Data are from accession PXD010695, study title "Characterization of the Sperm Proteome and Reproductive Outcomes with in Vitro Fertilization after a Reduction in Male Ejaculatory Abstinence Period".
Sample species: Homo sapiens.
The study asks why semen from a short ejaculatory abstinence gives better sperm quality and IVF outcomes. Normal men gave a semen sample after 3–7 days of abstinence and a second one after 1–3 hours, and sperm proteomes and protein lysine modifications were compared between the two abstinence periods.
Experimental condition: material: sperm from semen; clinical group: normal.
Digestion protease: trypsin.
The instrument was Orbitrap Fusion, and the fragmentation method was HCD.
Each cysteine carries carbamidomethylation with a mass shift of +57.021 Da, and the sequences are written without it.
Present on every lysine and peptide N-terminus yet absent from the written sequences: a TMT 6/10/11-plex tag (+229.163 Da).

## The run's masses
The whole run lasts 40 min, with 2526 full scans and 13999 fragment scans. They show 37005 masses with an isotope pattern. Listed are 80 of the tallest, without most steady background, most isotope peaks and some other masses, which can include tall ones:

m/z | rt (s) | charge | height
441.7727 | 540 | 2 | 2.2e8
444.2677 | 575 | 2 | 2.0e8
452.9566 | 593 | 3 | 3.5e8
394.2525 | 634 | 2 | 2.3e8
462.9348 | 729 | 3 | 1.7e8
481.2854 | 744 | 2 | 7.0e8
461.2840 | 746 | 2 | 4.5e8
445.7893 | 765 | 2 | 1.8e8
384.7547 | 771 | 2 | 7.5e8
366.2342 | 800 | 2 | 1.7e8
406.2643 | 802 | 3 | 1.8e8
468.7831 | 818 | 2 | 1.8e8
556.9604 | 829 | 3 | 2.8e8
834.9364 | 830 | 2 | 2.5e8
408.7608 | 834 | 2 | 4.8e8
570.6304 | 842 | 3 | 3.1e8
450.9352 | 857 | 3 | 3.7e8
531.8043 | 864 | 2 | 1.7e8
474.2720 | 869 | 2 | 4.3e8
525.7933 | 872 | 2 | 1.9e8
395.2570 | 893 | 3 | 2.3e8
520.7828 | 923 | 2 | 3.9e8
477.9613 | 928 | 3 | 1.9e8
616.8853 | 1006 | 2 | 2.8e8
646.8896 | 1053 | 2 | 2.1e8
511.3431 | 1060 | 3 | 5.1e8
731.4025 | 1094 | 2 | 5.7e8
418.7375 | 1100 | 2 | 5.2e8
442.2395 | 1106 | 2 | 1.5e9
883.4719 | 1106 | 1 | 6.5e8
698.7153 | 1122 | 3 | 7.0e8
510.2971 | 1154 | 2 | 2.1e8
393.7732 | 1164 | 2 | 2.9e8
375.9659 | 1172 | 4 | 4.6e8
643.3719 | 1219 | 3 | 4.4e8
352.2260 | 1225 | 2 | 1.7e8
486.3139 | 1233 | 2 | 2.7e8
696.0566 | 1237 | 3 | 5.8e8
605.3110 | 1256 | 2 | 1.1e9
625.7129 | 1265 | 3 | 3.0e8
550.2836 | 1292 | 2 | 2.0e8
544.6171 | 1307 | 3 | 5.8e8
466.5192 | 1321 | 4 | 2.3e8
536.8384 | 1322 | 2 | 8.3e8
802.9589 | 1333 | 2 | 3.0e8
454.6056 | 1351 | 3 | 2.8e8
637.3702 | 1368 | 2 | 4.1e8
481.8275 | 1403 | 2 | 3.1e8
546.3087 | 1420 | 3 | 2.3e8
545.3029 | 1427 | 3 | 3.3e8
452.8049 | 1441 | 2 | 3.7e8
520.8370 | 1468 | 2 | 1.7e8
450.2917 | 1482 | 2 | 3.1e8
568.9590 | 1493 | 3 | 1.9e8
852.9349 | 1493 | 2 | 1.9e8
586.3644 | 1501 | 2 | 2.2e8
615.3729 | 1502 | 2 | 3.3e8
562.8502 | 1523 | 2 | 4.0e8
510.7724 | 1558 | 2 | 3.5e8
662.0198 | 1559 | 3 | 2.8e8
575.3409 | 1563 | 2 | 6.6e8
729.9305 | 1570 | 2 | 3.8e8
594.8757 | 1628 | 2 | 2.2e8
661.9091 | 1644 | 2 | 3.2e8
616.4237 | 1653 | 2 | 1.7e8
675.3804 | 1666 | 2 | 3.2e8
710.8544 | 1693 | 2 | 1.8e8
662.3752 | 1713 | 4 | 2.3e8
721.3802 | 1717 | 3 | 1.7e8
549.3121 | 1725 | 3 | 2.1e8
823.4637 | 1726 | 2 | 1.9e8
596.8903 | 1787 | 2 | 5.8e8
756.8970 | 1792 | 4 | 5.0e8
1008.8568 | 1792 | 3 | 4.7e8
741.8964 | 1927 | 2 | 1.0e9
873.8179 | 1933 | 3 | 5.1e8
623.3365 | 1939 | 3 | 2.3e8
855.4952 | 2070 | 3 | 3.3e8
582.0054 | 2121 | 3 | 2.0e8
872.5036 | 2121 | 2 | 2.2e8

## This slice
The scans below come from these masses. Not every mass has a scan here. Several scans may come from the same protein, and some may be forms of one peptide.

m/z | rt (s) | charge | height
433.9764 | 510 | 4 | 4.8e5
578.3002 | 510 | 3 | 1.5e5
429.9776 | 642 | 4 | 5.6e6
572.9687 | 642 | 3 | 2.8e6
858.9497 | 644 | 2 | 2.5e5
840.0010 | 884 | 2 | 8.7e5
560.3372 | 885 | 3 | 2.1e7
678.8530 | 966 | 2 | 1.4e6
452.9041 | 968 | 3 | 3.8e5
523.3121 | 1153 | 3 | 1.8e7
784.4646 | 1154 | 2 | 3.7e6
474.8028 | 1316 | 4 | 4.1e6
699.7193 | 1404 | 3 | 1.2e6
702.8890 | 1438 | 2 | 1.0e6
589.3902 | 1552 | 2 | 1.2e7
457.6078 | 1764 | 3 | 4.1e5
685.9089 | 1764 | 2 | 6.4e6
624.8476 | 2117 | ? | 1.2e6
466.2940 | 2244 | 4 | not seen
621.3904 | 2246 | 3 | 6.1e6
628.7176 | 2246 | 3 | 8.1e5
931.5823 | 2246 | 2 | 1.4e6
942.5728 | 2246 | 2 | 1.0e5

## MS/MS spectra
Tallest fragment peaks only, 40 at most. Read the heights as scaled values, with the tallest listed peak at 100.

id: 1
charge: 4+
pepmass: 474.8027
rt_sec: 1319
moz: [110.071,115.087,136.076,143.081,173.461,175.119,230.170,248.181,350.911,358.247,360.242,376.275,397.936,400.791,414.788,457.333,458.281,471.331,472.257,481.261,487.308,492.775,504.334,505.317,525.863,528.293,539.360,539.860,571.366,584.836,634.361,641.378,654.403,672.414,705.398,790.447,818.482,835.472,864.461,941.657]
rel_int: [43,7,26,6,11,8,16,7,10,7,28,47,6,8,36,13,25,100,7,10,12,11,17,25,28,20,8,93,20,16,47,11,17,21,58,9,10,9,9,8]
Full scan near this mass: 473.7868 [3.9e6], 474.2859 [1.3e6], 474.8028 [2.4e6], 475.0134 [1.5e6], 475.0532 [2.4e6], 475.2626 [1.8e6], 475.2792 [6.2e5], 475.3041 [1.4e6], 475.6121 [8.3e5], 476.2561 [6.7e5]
Ranking:
#1 KQLLHLAEEK (firm)
Protein: Vigilin (HDLBP, Q00341)
Annotation:
110.071 immonium H
230.170 cleaved tag
358.247 b2^2
360.242 b5^3
376.275 y1
397.936 b6^3
414.788 b3^2
471.331 b4^2
487.308 y2-H2O
505.317 y2
539.860 b5^2
634.361 y3
705.398 y4
818.482 y5
941.657 b4

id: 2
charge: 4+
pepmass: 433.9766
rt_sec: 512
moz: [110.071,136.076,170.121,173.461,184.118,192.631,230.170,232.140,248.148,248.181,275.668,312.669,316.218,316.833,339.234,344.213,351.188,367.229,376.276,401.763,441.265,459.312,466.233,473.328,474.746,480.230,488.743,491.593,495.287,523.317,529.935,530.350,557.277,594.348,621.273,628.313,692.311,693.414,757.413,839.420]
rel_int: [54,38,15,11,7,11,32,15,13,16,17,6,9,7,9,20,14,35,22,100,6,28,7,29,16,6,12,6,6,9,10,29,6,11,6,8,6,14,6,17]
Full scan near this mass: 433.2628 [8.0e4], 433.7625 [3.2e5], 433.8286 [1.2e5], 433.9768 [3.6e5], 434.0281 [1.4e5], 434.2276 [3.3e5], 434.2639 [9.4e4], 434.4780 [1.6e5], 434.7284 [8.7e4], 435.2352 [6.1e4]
Ranking:
#1 HQETGGHYAM[Oxidation]K (firm)
Protein: cAMP-dependent protein kinase catalytic subunit gamma (PRKACG, P22612)
Annotation:
110.071 immonium H
136.076 immonium Y
184.118 b1^2
230.170 cleaved tag
248.148 b2^2
312.669 b3^2
339.234 a1
367.229 b1
376.276 y1
459.312 y2-CH4SO
480.230 b7-NH3^2
488.743 b7^2
495.287 b2
530.350 y3-CH4SO
594.348 y3
693.414 y4-CH4SO
757.413 y4
839.420 b6

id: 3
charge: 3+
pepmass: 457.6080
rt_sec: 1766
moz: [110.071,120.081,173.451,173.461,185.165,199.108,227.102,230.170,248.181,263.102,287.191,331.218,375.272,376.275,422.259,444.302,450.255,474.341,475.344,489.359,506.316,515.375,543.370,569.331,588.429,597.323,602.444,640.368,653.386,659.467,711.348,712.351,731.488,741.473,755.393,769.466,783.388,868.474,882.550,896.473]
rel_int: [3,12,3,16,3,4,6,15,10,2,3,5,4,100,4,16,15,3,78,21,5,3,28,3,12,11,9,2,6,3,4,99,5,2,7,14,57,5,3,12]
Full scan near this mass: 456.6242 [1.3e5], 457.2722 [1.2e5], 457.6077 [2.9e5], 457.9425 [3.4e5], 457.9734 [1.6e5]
Ranking:
#1 GYFDALVK (firm)
Protein: BAR/IMD domain-containing adapter protein 2 (BAIAP2, Q9UQB8)
Annotation:
120.081 immonium F
230.170 cleaved tag
263.102 int(FD)
287.191 b1
376.275 y1
422.259 a2
450.255 b2
475.344 y2
569.331 a3
588.429 y3
597.323 b3
659.467 y4
712.351 b4
755.393 a5
783.388 b5
868.474 a6
896.473 b6

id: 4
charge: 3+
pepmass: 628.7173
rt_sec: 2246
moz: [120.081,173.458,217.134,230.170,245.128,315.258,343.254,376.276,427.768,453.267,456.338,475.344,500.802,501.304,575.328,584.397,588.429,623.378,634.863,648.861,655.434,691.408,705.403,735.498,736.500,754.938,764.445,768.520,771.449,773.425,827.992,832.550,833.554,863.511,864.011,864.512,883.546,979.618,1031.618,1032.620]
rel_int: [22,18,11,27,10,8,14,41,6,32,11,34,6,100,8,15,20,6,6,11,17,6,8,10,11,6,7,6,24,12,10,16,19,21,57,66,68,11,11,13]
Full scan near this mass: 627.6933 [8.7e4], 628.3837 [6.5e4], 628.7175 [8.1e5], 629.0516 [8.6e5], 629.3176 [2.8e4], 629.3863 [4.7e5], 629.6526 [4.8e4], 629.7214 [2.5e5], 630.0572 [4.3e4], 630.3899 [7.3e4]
Ranking:
#1 ILQAIDFPFLVK + a sodium ion in place of a proton (+21.982 Da) (site open) (good)
Protein: cAMP-dependent protein kinase catalytic subunit gamma (PRKACG, P22612)
Annotation:
120.081 immonium F
230.170 cleaved tag
315.258 a1
343.254 b1
376.276 y1
456.338 b2
475.344 y2
584.397 b3
588.429 y3
655.434 b4
735.498 y4
768.520 b5
771.449 y11^2
832.550 y5
979.618 y6

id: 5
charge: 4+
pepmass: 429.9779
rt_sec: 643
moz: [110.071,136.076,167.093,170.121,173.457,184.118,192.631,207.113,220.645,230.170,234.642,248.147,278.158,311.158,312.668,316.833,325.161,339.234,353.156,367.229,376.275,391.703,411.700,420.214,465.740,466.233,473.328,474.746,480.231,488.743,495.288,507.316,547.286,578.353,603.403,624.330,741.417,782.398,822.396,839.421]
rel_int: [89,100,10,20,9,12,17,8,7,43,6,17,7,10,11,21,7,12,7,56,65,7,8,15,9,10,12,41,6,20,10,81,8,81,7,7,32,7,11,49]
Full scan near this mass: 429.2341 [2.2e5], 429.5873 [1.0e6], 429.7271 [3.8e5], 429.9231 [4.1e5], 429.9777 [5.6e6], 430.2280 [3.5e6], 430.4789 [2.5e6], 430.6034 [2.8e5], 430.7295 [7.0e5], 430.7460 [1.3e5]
Relative to scan 2, the neutral mass is about 15.99 Da lighter. The peaks in common include that scan's b1, b1^2, b2, b2^2, b3^2, b6, b7^2 and y1. Moved by the same mass: scan 2's y3 to 578.353, y4 to 741.417.
Ranking:
#1 HQETGGHYAMK (firm)
Protein: cAMP-dependent protein kinase catalytic subunit gamma (PRKACG, P22612)
Annotation:
110.071 immonium H
136.076 immonium Y
184.118 b1^2
230.170 cleaved tag
248.147 b2^2
312.668 b3^2
339.234 a1
353.156 int(TGGH)
367.229 b1
376.275 y1
391.703 b5^2
411.700 b6-NH3^2
420.214 b6^2
480.231 b7-NH3^2
488.743 b7^2
495.288 b2
507.316 y2
547.286 y8^2
578.353 y3
624.330 b3
741.417 y4
782.398 b5
822.396 b6-NH3
839.421 b6

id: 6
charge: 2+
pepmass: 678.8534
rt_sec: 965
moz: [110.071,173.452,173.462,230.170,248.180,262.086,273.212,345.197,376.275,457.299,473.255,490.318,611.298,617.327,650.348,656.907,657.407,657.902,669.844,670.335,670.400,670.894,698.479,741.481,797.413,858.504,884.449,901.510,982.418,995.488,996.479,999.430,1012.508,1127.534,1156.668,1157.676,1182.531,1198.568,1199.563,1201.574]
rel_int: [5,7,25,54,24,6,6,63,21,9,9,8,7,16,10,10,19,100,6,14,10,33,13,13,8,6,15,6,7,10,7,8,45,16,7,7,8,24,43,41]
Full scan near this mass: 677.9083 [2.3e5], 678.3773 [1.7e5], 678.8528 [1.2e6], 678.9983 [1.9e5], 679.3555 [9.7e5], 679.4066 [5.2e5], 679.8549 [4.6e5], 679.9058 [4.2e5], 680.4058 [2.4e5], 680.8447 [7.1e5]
Ranking:
#1 DNTEYEK (good)
Protein: Exostosin-1 (EXT1, Q16394)
Annotation:
230.170 cleaved tag
345.197 b1
376.275 y1
669.844 precursor-H2O^2
670.335 precursor-NH3^2
797.413 y4
995.488 y6-NH3
1012.508 y6

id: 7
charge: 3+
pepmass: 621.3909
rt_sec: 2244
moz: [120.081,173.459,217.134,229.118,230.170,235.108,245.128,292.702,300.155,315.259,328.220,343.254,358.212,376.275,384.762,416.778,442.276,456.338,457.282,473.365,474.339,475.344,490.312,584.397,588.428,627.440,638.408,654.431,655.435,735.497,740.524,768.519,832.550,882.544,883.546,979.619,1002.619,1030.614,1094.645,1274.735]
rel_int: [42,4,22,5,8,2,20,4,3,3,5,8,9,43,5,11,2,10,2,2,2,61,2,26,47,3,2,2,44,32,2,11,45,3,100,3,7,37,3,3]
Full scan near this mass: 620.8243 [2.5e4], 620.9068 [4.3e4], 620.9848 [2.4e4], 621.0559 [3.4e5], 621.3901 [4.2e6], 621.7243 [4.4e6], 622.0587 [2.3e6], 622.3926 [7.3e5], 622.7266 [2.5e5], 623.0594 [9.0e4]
Relative to scan 4, the neutral mass is about 21.98 Da lighter. The peaks in common include that scan's b4, b5, y1, y2, y3, y4, y5 and y6.
Ranking:
#1 ILQAIDFPFLVK (firm)
Protein: cAMP-dependent protein kinase catalytic subunit gamma (PRKACG, P22612)
Annotation:
120.081 immonium F
217.134 int(FP-CO)
229.118 int(ID)
230.170 cleaved tag
245.128 int(FP)
300.155 int(AID)
315.259 a1
343.254 b1
358.212 int(PFL)
376.275 y1
416.778 y5^2
456.338 b2
457.282 int(PFLV)
475.344 y2
490.312 y6^2
584.397 b3
588.428 y3
627.440 a4
638.408 b4-NH3
655.435 b4
735.497 y4
740.524 a5
768.519 b5
832.550 y5
883.546 b6
979.619 y6
1002.619 a7
1030.614 b7
1094.645 y7
1274.735 b9

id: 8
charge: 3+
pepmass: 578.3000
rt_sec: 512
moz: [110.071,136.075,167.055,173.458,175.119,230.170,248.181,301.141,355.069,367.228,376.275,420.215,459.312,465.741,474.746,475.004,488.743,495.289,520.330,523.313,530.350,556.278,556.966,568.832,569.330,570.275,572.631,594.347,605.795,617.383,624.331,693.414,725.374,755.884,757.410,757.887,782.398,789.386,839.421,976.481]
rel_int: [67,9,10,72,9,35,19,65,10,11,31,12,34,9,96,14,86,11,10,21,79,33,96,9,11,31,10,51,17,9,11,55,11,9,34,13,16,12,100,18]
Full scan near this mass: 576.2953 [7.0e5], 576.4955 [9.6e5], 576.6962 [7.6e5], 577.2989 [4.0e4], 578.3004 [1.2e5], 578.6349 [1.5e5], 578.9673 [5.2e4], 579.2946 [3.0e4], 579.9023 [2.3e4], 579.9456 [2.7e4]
Same neutral mass as scan 2, in a different charge state and at about the same time. Recurring here: scan 2's b1, b2, b6, b7^2, y1, y3 and y4.
Ranking:
#1 HQETGGHYAM[Oxidation]K (firm)
Protein: cAMP-dependent protein kinase catalytic subunit gamma (PRKACG, P22612)
Annotation:
110.071 immonium H
136.075 immonium Y
230.170 cleaved tag
367.228 b1
376.275 y1
420.215 b6^2
459.312 y2-CH4SO
488.743 b7^2
495.289 b2
523.313 y2
530.350 y3-CH4SO
556.966 precursor-CH4SO^3
570.275 b8^2
594.347 y3
605.795 b9^2
624.331 b3
693.414 y4-CH4SO
725.374 b4
757.410 y4
782.398 b5
839.421 b6
976.481 b7

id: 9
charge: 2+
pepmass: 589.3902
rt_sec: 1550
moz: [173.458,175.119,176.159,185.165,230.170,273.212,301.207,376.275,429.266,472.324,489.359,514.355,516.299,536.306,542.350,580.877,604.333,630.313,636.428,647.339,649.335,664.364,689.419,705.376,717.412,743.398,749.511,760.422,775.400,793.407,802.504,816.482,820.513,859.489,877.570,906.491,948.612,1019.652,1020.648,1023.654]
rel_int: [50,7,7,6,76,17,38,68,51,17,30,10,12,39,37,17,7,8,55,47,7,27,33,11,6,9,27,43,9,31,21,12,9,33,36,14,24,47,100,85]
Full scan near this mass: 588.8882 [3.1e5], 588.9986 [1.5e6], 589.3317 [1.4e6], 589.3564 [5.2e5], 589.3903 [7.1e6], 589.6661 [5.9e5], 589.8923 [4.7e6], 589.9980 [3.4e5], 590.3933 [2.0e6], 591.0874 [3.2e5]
Ranking:
#1 AAAVFIK (tentative)
Protein: Vasoactive intestinal polypeptide receptor 1 (VIPR1, P32241), if the peptide is right
Annotation:
230.170 cleaved tag
273.212 a1
301.207 b1
376.275 y1
489.359 y2
514.355 a4
542.350 b4
580.877 precursor-NH3^2
636.428 y3
689.419 b5
802.504 b6
877.570 y6

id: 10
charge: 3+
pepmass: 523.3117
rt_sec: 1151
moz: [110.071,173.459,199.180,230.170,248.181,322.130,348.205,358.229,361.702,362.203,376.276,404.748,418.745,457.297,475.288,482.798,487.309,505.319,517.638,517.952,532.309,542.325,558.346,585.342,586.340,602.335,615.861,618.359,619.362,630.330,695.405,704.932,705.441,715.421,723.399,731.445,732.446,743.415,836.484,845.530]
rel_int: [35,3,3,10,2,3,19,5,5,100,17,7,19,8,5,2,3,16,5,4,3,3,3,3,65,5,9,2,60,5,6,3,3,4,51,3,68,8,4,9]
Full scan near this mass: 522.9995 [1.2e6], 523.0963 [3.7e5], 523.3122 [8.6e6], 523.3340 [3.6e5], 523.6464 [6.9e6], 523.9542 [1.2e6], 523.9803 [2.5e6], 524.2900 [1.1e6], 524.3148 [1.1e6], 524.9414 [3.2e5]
Ranking:
#1 QVEHILNEK (firm)
Protein: cAMP-dependent protein kinase catalytic subunit gamma (PRKACG, P22612)
Annotation:
110.071 immonium H
230.170 cleaved tag
358.229 b1
362.203 b4^2
376.276 y1
418.745 b5^2
457.297 b2
475.288 b6^2
487.309 y2-H2O
505.319 y2
517.638 precursor-NH3^3
532.309 b7^2
558.346 a3
586.340 b3
602.335 y3-NH3
619.362 y3
695.405 a4
715.421 y4-NH3
723.399 b4
732.446 y4
836.484 b5
845.530 y5

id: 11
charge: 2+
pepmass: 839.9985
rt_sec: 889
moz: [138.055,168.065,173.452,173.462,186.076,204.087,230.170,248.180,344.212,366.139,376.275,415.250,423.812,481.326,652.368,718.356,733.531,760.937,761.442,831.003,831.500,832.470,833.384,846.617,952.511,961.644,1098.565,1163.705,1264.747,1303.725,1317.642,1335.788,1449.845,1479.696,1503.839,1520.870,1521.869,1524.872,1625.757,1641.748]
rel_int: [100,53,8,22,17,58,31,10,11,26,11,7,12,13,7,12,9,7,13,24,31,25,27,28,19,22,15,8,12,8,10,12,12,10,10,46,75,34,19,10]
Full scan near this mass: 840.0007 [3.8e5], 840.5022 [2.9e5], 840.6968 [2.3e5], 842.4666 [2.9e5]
Ranking:
#1 NATSDDIKK (firm)
Protein: DnaJ homolog subfamily C member 5 (DNAJC5, Q9H3Z4)
Annotation:
230.170 cleaved tag
344.212 b1
376.275 y1
415.250 b2
481.326 y4^2
652.368 b8^2
718.356 b5
733.531 y2
831.003 precursor-H2O^2
831.500 precursor-H2O^2 iso1
833.384 b6
846.617 y3
961.644 y4
1163.705 y6
1264.747 y7
1303.725 b8
1335.788 y8

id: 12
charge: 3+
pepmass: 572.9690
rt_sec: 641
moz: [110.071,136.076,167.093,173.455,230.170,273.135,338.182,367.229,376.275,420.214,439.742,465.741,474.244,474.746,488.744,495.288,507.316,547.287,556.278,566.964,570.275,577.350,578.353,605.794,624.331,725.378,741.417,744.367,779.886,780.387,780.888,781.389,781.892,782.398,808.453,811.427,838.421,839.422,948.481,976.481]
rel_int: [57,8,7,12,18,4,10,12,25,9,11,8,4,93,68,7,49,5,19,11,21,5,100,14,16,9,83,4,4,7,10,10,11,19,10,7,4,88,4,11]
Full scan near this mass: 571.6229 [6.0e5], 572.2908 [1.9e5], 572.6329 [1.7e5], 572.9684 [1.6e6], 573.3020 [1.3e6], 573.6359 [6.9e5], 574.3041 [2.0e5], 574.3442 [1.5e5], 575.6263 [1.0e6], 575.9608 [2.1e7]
The same neutral mass as scan 5, at another charge and at about the same time. Shared peaks include scan 5's b6, b6^2, b7^2, y1, y2, y3, y4 and y8^2.
Ranking:
#1 HQETGGHYAMK (firm)
Protein: cAMP-dependent protein kinase catalytic subunit gamma (PRKACG, P22612)
Annotation:
110.071 immonium H
136.076 immonium Y
230.170 cleaved tag
367.229 b1
376.275 y1
420.214 b6^2
439.742 y5^2
488.744 b7^2
495.288 b2
507.316 y2
547.287 y8^2
566.964 precursor-H2O^3
570.275 b8^2
578.353 y3
605.794 b9^2
624.331 b3
725.378 b4
741.417 y4
782.398 b5
811.427 a6
839.422 b6
948.481 a7
976.481 b7

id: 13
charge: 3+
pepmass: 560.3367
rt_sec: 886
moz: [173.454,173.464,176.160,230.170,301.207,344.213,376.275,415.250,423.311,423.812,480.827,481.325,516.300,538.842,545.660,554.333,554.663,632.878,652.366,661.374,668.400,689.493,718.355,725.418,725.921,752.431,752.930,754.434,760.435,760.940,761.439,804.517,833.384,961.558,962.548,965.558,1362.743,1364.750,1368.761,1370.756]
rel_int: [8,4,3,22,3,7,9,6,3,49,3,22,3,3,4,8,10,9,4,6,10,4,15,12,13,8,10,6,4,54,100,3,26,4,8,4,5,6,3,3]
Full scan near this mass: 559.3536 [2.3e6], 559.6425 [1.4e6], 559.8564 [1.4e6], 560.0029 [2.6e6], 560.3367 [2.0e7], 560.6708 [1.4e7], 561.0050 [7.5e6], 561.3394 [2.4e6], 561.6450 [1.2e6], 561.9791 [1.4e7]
Same neutral mass as scan 11, in a different charge state and at about the same time. The peaks in common include that scan's b1, b2, b5, b6, b8^2, y1 and y4^2.
Ranking:
#1 NATSDDIKK (firm)
Protein: DnaJ homolog subfamily C member 5 (DNAJC5, Q9H3Z4)
Annotation:
230.170 cleaved tag
344.213 b1
376.275 y1
415.250 b2
423.812 y3^2
481.325 y4^2
516.300 b3
538.842 y5^2
554.333 precursor-H2O^3
554.663 precursor-NH3^3
632.878 y7^2
652.366 b8^2
668.400 y8^2
718.355 b5
833.384 b6

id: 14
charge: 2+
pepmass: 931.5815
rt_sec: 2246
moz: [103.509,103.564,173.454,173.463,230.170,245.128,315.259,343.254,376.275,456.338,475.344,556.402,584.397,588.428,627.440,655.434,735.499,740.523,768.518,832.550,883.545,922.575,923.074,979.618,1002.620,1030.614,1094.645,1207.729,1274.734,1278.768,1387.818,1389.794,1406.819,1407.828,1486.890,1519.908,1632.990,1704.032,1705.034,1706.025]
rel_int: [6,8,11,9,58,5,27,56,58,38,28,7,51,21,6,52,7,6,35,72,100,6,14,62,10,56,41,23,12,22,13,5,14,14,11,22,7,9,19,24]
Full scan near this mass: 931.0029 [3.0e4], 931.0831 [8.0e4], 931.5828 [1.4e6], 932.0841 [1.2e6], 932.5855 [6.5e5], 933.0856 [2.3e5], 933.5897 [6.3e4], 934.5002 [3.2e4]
The same neutral mass as scan 7, at another charge and at about the same time. Recurring here: that scan's b9, y1, y2, y3, y4, y5, y6 and y7.
Ranking:
#1 ILQAIDFPFLVK (firm)
Protein: cAMP-dependent protein kinase catalytic subunit gamma (PRKACG, P22612)
Annotation:
230.170 cleaved tag
245.128 int(FP)
315.259 a1
343.254 b1
376.275 y1
456.338 b2
475.344 y2
556.402 a3
584.397 b3
588.428 y3
627.440 a4
655.434 b4
735.499 y4
740.523 a5
768.518 b5
832.550 y5
883.545 b6
922.575 precursor-H2O^2
923.074 precursor-NH3^2
979.618 y6
1002.620 a7
1030.614 b7
1094.645 y7
1207.729 y8
1274.734 b9
1278.768 y9
1387.818 b10
1389.794 y10-NH3
1406.819 y10
1407.828 y10 iso1
1486.890 b11
1519.908 y11

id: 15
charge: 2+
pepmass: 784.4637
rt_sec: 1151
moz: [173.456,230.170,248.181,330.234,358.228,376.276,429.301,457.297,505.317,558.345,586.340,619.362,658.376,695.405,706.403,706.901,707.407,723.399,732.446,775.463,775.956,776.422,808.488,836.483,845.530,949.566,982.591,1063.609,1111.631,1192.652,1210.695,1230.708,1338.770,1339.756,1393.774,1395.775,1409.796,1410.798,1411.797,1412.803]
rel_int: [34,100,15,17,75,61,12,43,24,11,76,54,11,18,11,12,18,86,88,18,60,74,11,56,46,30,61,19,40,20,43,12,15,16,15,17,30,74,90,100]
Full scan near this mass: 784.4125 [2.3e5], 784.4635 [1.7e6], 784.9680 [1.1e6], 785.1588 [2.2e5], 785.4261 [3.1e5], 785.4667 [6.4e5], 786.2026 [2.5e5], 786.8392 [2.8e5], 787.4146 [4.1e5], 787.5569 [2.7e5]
Same neutral mass as scan 10, at another charge and at about the same time. Shared peaks include scan 10's b3, b4, b5, y1, y2, y3, y4 and y5.
Ranking:
#1 QVEHILNEK (firm)
Protein: cAMP-dependent protein kinase catalytic subunit gamma (PRKACG, P22612)
Annotation:
230.170 cleaved tag
330.234 a1
358.228 b1
376.276 y1
429.301 a2
457.297 b2
505.317 y2
558.345 a3
586.340 b3
619.362 y3
695.405 a4
723.399 b4
732.446 y4
775.463 precursor-H2O^2
775.956 precursor-NH3^2
808.488 a5
836.483 b5
845.530 y5
949.566 b6
982.591 y6
1063.609 b7
1111.631 y7
1192.652 b8
1210.695 y8

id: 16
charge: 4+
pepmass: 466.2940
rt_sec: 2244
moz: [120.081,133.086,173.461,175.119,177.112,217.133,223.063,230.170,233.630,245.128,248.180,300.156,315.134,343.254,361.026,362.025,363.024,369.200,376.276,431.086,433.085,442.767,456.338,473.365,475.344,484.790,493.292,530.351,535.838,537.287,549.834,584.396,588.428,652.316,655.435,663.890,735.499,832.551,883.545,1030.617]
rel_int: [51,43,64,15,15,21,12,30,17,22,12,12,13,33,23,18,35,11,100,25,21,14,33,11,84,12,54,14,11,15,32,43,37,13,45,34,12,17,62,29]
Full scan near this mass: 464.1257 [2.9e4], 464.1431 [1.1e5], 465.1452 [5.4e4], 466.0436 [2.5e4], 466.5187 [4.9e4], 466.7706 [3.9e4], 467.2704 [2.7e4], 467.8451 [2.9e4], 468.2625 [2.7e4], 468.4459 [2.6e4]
The same neutral mass as scan 14, in a different charge state and at about the same time. Shared peaks include that scan's b4, b6, b7, y1, y2, y3, y4 and y5.
Ranking:
#1 ILQAIDFPFLVK (firm)
Protein: cAMP-dependent protein kinase catalytic subunit gamma (PRKACG, P22612)
Annotation:
120.081 immonium F
217.133 int(FP-CO)
230.170 cleaved tag
245.128 int(FP)
300.156 int(AID)
343.254 b1
376.276 y1
456.338 b2
475.344 y2
584.396 b3
588.428 y3
655.435 b4
735.499 y4
832.551 y5
883.545 b6
1030.617 b7

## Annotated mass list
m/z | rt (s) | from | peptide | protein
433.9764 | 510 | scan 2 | HQETGGHYAM[Oxidation]K | PRKACG
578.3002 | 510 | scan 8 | HQETGGHYAM[Oxidation]K | PRKACG
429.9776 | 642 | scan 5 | HQETGGHYAMK | PRKACG
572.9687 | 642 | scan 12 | HQETGGHYAMK | PRKACG
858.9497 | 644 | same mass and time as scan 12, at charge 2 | HQETGGHYAMK | PRKACG
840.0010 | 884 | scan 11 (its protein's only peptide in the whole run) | NATSDDIKK | DNAJC5 (rests on one peptide)
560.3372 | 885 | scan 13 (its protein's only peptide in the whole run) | NATSDDIKK | DNAJC5 (rests on one peptide)
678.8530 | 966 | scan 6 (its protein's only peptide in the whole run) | DNTEYEK | EXT1 (rests on one peptide)
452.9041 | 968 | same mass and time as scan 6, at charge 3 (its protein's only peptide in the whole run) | DNTEYEK | EXT1 (rests on one peptide)
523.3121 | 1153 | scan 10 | QVEHILNEK | PRKACG
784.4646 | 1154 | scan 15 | QVEHILNEK | PRKACG
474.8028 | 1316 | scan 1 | KQLLHLAEEK | HDLBP
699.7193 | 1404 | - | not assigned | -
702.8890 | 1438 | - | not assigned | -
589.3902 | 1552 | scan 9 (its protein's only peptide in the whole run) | AAAVFIK (only a guess) | VIPR1, if the peptide is right (rests on one peptide)
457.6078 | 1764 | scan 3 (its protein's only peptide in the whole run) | GYFDALVK | BAIAP2 (rests on one peptide)
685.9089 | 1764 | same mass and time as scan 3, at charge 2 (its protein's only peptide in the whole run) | GYFDALVK | BAIAP2 (rests on one peptide)
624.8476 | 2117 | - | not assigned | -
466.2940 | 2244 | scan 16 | ILQAIDFPFLVK | PRKACG
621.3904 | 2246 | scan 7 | ILQAIDFPFLVK | PRKACG
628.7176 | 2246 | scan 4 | ILQAIDFPFLVK with a sodium ion in place of a proton (+21.982 Da) (unlocalised) | PRKACG
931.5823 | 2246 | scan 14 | ILQAIDFPFLVK | PRKACG
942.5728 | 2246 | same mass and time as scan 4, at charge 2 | ILQAIDFPFLVK with a sodium ion in place of a proton (+21.982 Da) (unlocalised) | PRKACG

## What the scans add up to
- Scans 2, 4, 5, 7, 8, 10, 12, 14, 15 and 16: 3 peptides of cAMP-dependent protein kinase catalytic subunit gamma (PRKACG, P22612). These scans cover residues 63-73, 85-93 and 95-106 of its 351 residues.